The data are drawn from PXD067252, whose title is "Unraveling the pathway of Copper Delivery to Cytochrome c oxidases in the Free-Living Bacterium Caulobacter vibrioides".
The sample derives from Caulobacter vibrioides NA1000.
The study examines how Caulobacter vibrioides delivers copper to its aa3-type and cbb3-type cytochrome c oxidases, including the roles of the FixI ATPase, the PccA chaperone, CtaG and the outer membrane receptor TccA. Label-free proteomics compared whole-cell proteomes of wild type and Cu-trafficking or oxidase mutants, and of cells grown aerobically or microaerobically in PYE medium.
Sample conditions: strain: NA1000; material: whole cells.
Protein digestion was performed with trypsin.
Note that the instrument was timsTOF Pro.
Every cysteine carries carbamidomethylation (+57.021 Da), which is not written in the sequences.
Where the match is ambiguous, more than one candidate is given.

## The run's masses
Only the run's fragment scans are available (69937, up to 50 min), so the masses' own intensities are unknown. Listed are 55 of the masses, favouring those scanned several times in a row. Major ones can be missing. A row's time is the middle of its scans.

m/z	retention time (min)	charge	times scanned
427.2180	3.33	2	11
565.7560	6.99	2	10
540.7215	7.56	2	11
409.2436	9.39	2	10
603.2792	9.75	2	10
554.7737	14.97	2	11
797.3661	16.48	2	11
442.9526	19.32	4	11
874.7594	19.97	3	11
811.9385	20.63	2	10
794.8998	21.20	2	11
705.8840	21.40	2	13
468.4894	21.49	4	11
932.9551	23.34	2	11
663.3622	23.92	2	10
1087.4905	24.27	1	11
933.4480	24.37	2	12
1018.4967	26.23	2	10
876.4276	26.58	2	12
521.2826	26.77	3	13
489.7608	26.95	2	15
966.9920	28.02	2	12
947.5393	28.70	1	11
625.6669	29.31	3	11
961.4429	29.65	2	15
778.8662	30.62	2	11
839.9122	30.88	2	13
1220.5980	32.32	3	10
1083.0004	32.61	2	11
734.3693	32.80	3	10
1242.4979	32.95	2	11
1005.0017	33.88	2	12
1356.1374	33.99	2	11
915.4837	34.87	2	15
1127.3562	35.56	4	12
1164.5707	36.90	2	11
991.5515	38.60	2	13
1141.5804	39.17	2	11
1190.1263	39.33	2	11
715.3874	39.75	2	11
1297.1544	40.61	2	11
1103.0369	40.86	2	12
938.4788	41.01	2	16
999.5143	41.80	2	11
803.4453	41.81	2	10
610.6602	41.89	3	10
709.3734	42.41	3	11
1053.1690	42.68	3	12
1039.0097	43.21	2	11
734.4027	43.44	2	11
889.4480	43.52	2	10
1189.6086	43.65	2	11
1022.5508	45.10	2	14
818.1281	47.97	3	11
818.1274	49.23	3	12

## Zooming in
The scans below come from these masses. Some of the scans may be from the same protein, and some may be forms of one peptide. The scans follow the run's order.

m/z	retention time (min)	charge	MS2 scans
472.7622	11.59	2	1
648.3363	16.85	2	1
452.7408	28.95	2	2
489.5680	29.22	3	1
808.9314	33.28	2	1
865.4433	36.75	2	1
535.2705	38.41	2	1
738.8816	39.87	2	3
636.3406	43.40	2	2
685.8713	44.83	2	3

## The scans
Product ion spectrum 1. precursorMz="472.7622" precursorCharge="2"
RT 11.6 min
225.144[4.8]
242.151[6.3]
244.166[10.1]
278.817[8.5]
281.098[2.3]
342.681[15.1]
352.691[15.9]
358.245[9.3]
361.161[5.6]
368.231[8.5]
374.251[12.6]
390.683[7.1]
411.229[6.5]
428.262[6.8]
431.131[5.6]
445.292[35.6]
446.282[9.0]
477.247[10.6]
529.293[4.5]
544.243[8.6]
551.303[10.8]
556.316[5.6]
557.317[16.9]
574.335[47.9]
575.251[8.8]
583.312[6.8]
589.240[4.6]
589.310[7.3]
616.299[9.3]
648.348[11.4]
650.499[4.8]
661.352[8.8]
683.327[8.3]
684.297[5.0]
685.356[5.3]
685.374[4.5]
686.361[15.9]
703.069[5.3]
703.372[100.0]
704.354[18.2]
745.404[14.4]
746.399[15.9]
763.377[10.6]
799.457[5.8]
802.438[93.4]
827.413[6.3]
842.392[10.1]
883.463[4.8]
Ion assignments:
242.151 → b3+
374.251 → y3+
428.262 → y4-NH3+
445.292 → y4+
556.316 → y5-H2O+
574.335 → y5+
685.356 → y6-H2O+
703.372 → y6+
802.438 → y7+
Interpretation: AAVEEAAKR (very strong)

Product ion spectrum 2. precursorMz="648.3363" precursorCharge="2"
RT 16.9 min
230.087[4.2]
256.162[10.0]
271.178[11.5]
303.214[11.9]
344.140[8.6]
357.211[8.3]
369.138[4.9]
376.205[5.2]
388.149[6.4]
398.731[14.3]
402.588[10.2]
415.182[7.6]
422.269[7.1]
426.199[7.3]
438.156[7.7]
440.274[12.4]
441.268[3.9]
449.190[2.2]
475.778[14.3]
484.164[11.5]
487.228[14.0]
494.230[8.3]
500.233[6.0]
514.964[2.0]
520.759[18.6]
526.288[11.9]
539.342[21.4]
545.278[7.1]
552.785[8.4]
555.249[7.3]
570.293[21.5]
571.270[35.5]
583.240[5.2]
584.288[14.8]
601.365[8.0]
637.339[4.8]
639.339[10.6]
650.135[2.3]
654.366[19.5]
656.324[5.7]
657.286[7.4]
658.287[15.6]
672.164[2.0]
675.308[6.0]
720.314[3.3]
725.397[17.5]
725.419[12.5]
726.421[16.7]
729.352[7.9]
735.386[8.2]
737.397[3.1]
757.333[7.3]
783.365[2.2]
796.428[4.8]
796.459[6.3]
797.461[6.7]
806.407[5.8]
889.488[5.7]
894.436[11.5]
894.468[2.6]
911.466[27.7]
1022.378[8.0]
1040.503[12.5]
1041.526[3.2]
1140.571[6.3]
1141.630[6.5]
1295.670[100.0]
Ion assignments:
256.162 → b3+
303.214 → y2+
398.731 → y7++
415.182 → int VEDA
440.274 → y3+
500.233 → b5+
520.759 → y9++
539.342 → y4+
570.293 → y10++
571.270 → b6+
637.339 → y5-NH3+
639.339 → precursor-H2O++
654.366 → y5+
725.397 → y6+
757.333 → b8+
796.428 → y7+
894.436 → y8-NH3+
911.466 → y8+
1040.503 → y9+
1295.670 → precursor+
Interpretation: GVVEDAADVHRK (very strong)

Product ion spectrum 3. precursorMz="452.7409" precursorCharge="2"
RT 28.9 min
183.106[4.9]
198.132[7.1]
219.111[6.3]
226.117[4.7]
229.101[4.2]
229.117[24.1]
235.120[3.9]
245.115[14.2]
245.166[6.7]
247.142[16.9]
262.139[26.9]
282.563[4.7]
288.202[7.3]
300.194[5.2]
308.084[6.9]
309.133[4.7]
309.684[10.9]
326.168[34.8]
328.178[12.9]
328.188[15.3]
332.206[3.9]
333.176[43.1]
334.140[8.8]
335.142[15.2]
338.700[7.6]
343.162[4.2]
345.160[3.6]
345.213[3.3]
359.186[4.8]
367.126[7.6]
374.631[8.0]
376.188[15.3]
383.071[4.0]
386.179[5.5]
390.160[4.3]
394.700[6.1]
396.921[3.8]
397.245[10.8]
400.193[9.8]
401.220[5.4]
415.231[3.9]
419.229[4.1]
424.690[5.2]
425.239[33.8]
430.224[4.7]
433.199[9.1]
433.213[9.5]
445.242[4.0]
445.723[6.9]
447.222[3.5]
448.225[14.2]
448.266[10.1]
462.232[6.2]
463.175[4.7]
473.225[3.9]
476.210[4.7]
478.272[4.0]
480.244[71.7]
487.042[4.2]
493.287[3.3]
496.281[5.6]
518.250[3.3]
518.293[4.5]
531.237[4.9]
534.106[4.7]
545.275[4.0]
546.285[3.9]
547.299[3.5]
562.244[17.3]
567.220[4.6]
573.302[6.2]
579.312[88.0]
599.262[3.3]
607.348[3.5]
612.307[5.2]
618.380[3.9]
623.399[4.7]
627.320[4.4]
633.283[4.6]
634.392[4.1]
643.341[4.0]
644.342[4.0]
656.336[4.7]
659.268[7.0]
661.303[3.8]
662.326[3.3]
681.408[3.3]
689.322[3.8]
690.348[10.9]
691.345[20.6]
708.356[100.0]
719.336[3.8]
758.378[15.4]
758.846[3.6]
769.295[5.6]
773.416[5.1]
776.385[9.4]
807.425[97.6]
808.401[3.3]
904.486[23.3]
Ion assignments:
219.111 → int FA
229.117 → int VE
245.115 → y2-NH3+
247.142 → int VF
262.139 → y2+
326.168 → b3+
328.188 → int VEV
333.176 → y3+
334.140 → int FAD
376.188 → int EVF
397.245 → a4+
425.239 → b4+
447.222 → int EVFA
462.232 → y4-H2O+
480.244 → y4+
579.312 → y5+
643.341 → b6+
690.348 → y6-H2O+
708.356 → y6+
758.378 → b7+
807.425 → y7+
Interpretation: PVEVFADK (very strong)

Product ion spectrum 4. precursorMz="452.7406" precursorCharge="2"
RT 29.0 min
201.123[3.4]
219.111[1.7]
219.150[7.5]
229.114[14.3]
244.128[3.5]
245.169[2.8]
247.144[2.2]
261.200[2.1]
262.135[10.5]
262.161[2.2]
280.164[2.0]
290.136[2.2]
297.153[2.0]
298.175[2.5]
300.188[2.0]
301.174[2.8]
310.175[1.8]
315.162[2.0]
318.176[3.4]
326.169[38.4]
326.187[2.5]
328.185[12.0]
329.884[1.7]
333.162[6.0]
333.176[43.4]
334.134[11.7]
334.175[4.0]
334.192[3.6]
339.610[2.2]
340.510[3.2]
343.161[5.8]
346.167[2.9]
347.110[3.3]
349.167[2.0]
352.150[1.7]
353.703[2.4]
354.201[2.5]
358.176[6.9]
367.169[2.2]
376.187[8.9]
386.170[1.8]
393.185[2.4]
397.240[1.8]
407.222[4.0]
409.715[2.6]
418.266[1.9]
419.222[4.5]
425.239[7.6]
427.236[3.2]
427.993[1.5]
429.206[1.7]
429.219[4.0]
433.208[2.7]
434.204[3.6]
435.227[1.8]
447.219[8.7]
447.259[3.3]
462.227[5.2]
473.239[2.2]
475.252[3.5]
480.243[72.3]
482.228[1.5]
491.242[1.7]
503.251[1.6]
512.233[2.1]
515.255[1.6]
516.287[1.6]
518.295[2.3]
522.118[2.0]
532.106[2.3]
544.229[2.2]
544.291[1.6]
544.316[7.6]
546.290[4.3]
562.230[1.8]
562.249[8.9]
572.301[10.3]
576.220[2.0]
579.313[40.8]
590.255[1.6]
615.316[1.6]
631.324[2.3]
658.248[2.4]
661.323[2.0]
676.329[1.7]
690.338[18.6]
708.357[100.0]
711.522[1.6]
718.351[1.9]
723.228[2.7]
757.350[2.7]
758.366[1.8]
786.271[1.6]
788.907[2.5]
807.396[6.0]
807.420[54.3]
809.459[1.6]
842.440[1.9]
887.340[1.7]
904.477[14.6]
The same precursor as scan 3 and at about the same time. The peaks in common include that scan's b4+, b7+, y2+, y3+, y4+, y5+, y6+ and y7+.
Ion assignments:
219.111 → int FA
219.150 → int VF-CO
244.128 → y2-H2O+
247.144 → int VF
262.135 → y2+
298.175 → a3+
310.175 → int VEV-H2O
315.162 → y3-H2O+
326.169 → b3+
328.185 → int VEV
333.176 → y3+
346.167 → y6-NH3++
358.176 → int EVF-H2O
376.187 → int EVF
397.240 → a4+
407.222 → b4-H2O+
425.239 → b4+
433.208 → int VFAD
447.219 → int EVFA
462.227 → y4-H2O+
475.252 → int VEVF
480.243 → y4+
572.301 → b5+
579.313 → y5+
690.338 → y6-H2O+
708.357 → y6+
758.366 → b7+
807.420 → y7+
904.477 → precursor+
Interpretation: PVEVFADK (very strong)

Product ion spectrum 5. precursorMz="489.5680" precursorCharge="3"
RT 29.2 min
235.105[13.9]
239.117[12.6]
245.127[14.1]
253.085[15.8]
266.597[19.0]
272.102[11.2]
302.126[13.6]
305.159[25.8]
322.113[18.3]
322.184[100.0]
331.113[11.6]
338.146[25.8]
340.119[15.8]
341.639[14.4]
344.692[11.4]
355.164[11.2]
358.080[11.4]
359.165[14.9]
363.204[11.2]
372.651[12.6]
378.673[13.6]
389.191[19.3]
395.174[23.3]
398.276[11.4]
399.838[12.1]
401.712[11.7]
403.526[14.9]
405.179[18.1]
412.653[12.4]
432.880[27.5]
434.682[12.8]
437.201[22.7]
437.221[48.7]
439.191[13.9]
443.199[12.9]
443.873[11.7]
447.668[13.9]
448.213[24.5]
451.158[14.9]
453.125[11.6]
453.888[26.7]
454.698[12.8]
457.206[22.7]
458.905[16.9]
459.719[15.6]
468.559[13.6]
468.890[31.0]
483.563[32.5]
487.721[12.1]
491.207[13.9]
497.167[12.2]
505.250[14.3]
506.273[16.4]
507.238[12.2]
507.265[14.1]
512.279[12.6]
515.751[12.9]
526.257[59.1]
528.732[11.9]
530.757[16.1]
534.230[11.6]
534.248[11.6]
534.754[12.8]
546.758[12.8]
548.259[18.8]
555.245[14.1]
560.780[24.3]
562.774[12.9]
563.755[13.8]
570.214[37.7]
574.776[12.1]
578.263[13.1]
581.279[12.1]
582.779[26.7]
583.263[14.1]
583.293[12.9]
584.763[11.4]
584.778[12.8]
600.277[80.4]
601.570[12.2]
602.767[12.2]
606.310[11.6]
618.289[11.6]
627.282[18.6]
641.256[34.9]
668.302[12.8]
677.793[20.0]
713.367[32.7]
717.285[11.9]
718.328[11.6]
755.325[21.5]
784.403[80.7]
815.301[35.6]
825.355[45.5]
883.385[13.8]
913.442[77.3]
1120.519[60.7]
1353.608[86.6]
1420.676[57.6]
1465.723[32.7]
Ion assignments:
305.159 → y2-NH3+
322.184 → y2+
338.146 → int HEA
437.221 → y3+
448.213 → y7-H2O++
483.563 → precursor-H2O+++
515.751 → b9++
583.263 → y9++
600.277 → y4+
668.302 → y11-H2O++
713.367 → y5+
784.403 → y6+
913.442 → y7+
1353.608 → y11+
Interpretation: ITSDHEAIYDFR (very strong)

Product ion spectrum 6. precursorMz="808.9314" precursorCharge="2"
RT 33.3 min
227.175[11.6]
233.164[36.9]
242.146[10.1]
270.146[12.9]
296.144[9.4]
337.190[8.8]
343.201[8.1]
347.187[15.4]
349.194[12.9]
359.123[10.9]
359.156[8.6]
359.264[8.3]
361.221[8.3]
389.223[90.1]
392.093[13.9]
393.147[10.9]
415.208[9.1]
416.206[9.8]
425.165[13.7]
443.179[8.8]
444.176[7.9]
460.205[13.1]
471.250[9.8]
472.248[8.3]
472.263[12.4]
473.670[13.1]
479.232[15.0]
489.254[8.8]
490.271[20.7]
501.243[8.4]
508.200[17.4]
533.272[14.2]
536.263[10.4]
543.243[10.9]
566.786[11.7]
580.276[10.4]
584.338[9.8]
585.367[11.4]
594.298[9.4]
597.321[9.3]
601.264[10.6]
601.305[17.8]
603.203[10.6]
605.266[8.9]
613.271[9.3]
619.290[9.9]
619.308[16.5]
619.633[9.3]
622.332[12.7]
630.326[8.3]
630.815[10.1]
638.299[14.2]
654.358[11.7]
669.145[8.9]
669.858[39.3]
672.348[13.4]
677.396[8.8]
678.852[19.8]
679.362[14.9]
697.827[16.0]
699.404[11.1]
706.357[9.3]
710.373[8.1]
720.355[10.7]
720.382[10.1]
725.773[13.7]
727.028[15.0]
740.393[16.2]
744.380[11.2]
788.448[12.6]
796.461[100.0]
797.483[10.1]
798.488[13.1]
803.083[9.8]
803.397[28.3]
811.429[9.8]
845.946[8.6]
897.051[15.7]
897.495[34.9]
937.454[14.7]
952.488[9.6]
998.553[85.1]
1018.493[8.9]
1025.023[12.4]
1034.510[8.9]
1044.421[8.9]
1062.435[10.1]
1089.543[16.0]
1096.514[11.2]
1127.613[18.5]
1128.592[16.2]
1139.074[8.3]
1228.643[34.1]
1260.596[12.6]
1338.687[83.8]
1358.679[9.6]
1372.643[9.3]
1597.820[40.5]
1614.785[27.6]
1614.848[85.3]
Ion assignments:
233.164 → a2+
343.201 → int IQT
359.156 → int QTE
359.264 → y3+
361.221 → a3+
389.223 → b3+
460.205 → int QTET
472.248 → b4-H2O+
490.271 → b4+
585.367 → y5+
601.305 → b5-H2O+
619.308 → b5+
669.858 → y12-H2O++
678.852 → y12++
699.404 → y6+
720.355 → b6+
796.461 → y7+
803.397 → b7-H2O+
897.495 → y8+
998.553 → y9+
1127.613 → y10+
1228.643 → y11+
1338.687 → y12-H2O+
Interpretation: FIQTETTPNPEVLK (very strong)

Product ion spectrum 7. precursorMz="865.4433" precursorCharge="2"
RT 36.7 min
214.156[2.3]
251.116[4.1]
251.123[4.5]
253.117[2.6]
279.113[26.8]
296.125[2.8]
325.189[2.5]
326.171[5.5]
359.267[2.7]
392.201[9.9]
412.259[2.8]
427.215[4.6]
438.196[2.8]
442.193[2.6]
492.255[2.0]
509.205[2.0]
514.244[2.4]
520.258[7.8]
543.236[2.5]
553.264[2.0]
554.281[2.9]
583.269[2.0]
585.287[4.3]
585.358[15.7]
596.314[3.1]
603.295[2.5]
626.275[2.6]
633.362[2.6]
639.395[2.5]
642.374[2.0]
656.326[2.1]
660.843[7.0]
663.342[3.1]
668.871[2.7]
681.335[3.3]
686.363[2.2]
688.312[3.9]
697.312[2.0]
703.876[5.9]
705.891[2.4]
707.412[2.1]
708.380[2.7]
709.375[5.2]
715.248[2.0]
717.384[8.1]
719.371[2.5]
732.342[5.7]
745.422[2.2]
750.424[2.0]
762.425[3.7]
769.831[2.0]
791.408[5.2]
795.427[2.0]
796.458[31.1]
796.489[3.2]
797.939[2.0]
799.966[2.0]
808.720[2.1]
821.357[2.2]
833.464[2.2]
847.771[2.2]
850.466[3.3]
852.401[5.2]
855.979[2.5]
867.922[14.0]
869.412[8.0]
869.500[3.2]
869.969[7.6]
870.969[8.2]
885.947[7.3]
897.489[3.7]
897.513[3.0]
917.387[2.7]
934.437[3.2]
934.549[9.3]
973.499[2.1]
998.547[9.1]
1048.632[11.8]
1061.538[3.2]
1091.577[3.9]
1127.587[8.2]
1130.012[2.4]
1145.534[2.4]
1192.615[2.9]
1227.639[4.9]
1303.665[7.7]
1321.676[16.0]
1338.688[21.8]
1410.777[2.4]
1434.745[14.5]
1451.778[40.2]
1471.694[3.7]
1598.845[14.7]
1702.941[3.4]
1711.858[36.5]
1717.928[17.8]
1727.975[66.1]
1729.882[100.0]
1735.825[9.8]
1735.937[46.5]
Compared with scan 6, this peptide measures about 113.02 Da heavier. Shared peaks include scan 6's y3+, y5+, y7+, y8+ and y9+. Moved by the same mass: that scan's b4+ to 603.295 (b5+ here), b5+ to 732.342 (b6+ here).
Ion assignments:
251.123 → a2+
279.113 → b2+
325.189 → int IQT[-18.0106]
326.171 → int PEV
359.267 → y3+
392.201 → b3+
438.196 → int PNPE
442.193 → int QT[-18.0106]ET
520.258 → b4+
585.287 → b5-H2O+
585.358 → y5+
603.295 → b5+
660.843 → y12-H2O++
717.384 → y13-H2O++
732.342 → b6+
791.408 → y14-NH3++
796.458 → y7+
897.513 → y8+
934.437 → b8+
998.547 → y9+
1127.587 → y10+
1145.534 → b10+
1192.615 → y11-H2O+
1321.676 → y12-NH3+
1338.688 → y12+
1434.745 → y13-NH3+
1451.778 → y13+
1598.845 → y14+
1729.882 → precursor+
Interpretation: MFIQT[-18.0106]ETTPNPEVLK (strong)

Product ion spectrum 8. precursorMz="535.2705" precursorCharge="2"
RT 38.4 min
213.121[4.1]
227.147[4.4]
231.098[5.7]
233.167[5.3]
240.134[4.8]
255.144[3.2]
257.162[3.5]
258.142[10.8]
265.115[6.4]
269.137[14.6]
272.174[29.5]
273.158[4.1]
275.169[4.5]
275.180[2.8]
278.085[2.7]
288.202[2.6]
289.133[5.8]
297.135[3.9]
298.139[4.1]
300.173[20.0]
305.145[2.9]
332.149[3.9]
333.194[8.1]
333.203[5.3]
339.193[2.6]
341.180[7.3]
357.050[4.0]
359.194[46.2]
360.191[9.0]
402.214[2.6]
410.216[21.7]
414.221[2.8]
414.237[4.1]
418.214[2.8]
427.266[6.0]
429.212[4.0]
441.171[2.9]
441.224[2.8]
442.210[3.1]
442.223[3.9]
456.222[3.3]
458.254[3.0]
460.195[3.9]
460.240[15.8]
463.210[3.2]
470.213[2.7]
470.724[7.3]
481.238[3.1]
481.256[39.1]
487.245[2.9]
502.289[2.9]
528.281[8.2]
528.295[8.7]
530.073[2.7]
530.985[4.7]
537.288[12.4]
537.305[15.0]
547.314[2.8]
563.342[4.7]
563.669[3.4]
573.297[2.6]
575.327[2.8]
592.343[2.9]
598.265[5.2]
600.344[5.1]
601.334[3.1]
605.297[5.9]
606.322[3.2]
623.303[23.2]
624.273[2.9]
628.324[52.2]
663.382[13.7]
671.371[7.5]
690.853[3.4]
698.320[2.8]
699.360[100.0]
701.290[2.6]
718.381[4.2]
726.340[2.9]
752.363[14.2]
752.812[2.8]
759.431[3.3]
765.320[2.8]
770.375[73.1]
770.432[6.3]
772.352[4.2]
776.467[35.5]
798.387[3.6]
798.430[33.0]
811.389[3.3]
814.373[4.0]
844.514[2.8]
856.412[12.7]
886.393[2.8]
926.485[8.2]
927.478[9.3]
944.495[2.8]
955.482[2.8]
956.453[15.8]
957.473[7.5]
Ion assignments:
272.174 → a2+
300.173 → b2+
341.180 → y3-H2O+
359.194 → y3+
460.240 → y4+
470.213 → y7-NH3++
598.265 → int WFYT
605.297 → y5-H2O+
623.303 → y5+
752.363 → y6-H2O+
770.375 → y6+
956.453 → y7+
Interpretation: LWFYTPDK (very strong)

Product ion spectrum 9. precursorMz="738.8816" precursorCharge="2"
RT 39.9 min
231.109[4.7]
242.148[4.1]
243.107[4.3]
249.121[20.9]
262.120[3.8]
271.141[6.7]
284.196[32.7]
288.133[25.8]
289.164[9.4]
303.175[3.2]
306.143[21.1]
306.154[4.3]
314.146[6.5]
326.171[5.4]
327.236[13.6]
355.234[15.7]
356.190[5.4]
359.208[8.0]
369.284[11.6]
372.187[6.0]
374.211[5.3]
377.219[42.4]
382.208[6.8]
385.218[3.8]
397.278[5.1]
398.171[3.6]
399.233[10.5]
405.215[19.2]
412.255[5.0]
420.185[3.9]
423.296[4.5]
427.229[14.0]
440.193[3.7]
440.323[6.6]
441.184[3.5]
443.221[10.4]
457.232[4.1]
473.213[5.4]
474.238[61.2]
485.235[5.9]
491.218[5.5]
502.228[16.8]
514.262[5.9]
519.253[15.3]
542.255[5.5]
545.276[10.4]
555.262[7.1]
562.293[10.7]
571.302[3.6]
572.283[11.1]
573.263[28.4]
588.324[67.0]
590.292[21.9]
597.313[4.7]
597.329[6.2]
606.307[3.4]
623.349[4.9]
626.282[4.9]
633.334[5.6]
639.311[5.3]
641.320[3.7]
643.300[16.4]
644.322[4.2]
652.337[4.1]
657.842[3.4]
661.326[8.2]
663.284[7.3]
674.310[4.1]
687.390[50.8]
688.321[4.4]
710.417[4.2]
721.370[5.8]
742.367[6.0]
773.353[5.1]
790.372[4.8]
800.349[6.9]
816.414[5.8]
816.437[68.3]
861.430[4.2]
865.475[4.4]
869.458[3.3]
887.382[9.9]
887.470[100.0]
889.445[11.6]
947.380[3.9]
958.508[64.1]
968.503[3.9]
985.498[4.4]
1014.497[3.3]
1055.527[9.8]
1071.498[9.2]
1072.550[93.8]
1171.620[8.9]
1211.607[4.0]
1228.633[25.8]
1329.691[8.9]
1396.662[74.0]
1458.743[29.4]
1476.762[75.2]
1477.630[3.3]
Ion assignments:
231.109 → b2-H2O+
249.121 → b2+
271.141 → int GVN
288.133 → b3-H2O+
289.164 → y2+
306.143 → b3+
356.190 → int VNAA
372.187 → int TGVN
377.219 → a4+
405.215 → b4+
457.232 → y3-H2O+
502.228 → b5-NH3+
519.253 → b5+
562.293 → a6+
571.302 → y4-NH3+
572.283 → b6-H2O+
573.263 → b6-NH3+
588.324 → y4+
590.292 → b6+
606.307 → y11-NH3++
633.334 → a7+
661.326 → b7+
687.390 → y5+
773.353 → b8-NH3+
790.372 → b8+
816.437 → y6+
869.458 → y7-H2O+
887.470 → y7+
889.445 → b9+
958.508 → y8+
985.498 → b10-NH3+
1055.527 → y9-NH3+
1072.550 → y9+
1171.620 → y10+
1211.607 → y11-NH3+
1228.633 → y11+
1329.691 → y12+
1476.762 → precursor+
Interpretation: FTGVNAAEVLWNR (very strong)

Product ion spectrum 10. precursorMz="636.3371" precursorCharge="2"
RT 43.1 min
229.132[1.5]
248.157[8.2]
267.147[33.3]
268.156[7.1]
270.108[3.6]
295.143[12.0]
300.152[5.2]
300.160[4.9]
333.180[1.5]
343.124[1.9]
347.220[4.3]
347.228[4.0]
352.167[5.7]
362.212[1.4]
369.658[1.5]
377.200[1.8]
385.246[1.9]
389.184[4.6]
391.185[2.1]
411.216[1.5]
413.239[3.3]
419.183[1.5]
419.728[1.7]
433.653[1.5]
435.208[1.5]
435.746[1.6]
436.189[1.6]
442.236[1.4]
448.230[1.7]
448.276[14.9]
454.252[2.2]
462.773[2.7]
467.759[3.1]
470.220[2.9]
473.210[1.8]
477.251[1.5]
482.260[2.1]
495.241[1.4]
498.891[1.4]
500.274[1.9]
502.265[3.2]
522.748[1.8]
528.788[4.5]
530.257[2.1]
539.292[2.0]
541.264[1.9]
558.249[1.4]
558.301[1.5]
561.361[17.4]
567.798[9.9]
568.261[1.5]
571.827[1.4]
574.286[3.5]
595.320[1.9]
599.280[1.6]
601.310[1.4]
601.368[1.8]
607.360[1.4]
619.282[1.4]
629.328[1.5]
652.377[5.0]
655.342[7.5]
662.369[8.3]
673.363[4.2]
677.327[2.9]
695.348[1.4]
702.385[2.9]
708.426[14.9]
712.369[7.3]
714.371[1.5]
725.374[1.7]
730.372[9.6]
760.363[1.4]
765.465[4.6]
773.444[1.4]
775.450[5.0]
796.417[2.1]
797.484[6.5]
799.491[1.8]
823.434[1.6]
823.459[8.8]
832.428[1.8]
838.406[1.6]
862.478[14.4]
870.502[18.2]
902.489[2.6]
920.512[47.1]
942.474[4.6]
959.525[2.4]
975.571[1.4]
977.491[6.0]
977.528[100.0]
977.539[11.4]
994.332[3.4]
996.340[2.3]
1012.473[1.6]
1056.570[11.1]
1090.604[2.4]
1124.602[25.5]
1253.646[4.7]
Ion assignments:
248.157 → y2+
267.147 → a2+
270.108 → int GPD
295.143 → b2+
347.228 → y3+
352.167 → b3+
448.276 → y4+
561.361 → y5+
574.286 → int PDFLT
708.426 → y6+
823.459 → y7+
902.489 → y8-H2O+
920.512 → y8+
959.525 → y9-H2O+
977.528 → y9+
1124.602 → y10+
Interpretation: FFGPDFLTVTK (very strong)

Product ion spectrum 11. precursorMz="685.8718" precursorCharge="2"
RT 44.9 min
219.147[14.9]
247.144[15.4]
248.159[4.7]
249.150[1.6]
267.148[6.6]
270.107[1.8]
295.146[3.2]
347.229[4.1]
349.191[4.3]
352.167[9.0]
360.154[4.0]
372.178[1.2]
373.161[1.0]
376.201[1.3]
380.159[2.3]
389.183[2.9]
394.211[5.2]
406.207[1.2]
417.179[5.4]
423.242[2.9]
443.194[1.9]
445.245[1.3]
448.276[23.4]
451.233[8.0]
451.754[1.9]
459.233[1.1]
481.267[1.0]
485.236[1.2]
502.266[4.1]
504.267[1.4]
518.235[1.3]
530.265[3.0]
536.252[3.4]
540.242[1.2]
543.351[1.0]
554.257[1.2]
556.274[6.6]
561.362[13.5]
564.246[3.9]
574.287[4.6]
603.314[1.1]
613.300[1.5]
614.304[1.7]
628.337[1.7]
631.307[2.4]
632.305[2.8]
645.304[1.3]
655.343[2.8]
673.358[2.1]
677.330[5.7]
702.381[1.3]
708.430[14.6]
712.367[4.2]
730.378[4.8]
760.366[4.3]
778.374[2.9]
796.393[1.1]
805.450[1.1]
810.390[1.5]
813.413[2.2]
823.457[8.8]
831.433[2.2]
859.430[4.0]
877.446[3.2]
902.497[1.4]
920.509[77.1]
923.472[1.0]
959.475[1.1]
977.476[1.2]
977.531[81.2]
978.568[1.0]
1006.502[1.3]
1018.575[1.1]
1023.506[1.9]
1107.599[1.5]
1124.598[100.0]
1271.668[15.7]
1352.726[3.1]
Relative to scan 10, this peptide measures about 99.07 Da heavier. Shared peaks include that scan's y3+, y4+, y5+, y6+, y7+, y8+, y9+ and y10+. Moved by the same mass: that scan's b2+ to 394.211 (b3+ here), b3+ to 451.233 (b4+ here).
Ion assignments:
219.147 → a2+
247.144 → b2+
248.159 → y2+
267.148 → int FF-CO
270.107 → int GPD
295.146 → int FF
347.229 → y3+
352.167 → int FFG
360.154 → int PDF
376.201 → b3-H2O+
394.211 → b3+
417.179 → int FGPD
423.242 → a4+
448.276 → y4+
451.233 → b4+
451.754 → y8-H2O++
543.351 → y5-H2O+
561.362 → y5+
574.287 → int PDFLT
645.304 → b6-H2O+
673.358 → int PDFLTV
708.430 → y6+
805.450 → y7-H2O+
810.390 → b7+
823.457 → y7+
902.497 → y8-H2O+
920.509 → y8+
923.472 → b8+
977.531 → y9+
1006.502 → b9-H2O+
1124.598 → y10+
1271.668 → y11+
Interpretation: VFFGPDFLTVTK (very strong)

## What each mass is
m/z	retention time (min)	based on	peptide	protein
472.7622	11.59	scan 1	AAVEEAAKR	Metallo-dependent hydrolase (A0A0H3CCS1)
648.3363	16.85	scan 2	GVVEDAADVHRK	Metallo-dependent hydrolase (A0A0H3CCS1)
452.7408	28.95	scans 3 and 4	PVEVFADK	gshB
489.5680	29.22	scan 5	ITSDHEAIYDFR	gshB
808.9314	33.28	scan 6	FIQTETTPNPEVLK	Mitochondrial-type Fe-S cluster assembly protein NFU (A0A0H3C5V1)
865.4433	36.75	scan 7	MFIQT[-18.0106]ETTPNPEVLK	Mitochondrial-type Fe-S cluster assembly protein NFU (A0A0H3C5V1)
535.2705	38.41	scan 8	LWFYTPDK	gshB
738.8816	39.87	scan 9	FTGVNAAEVLWNR	gshB
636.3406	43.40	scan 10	FFGPDFLTVTK	Mitochondrial-type Fe-S cluster assembly protein NFU (A0A0H3C5V1)
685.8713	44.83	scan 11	VFFGPDFLTVTK	Mitochondrial-type Fe-S cluster assembly protein NFU (A0A0H3C5V1)

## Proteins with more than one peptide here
- Scans 1 and 2: 2 peptides of Metallo-dependent hydrolase (CCNA_03225, A0A0H3CCS1). These scans cover residues 189-200 and 239-247 of its 431 residues.
- Scans 3, 4, 5, 8 and 9: 4 peptides of Glutathione synthetase (gshB, Q9ABS9). These scans cover residues 36-43, 57-64, 141-152 and 296-308 of its 317 residues.
- Scans 6, 7, 10 and 11: 4 peptides of Mitochondrial-type Fe-S cluster assembly protein NFU (CCNA_00060, A0A0H3C5V1). These scans cover residues 1-15 and 54-65 of its 190 residues.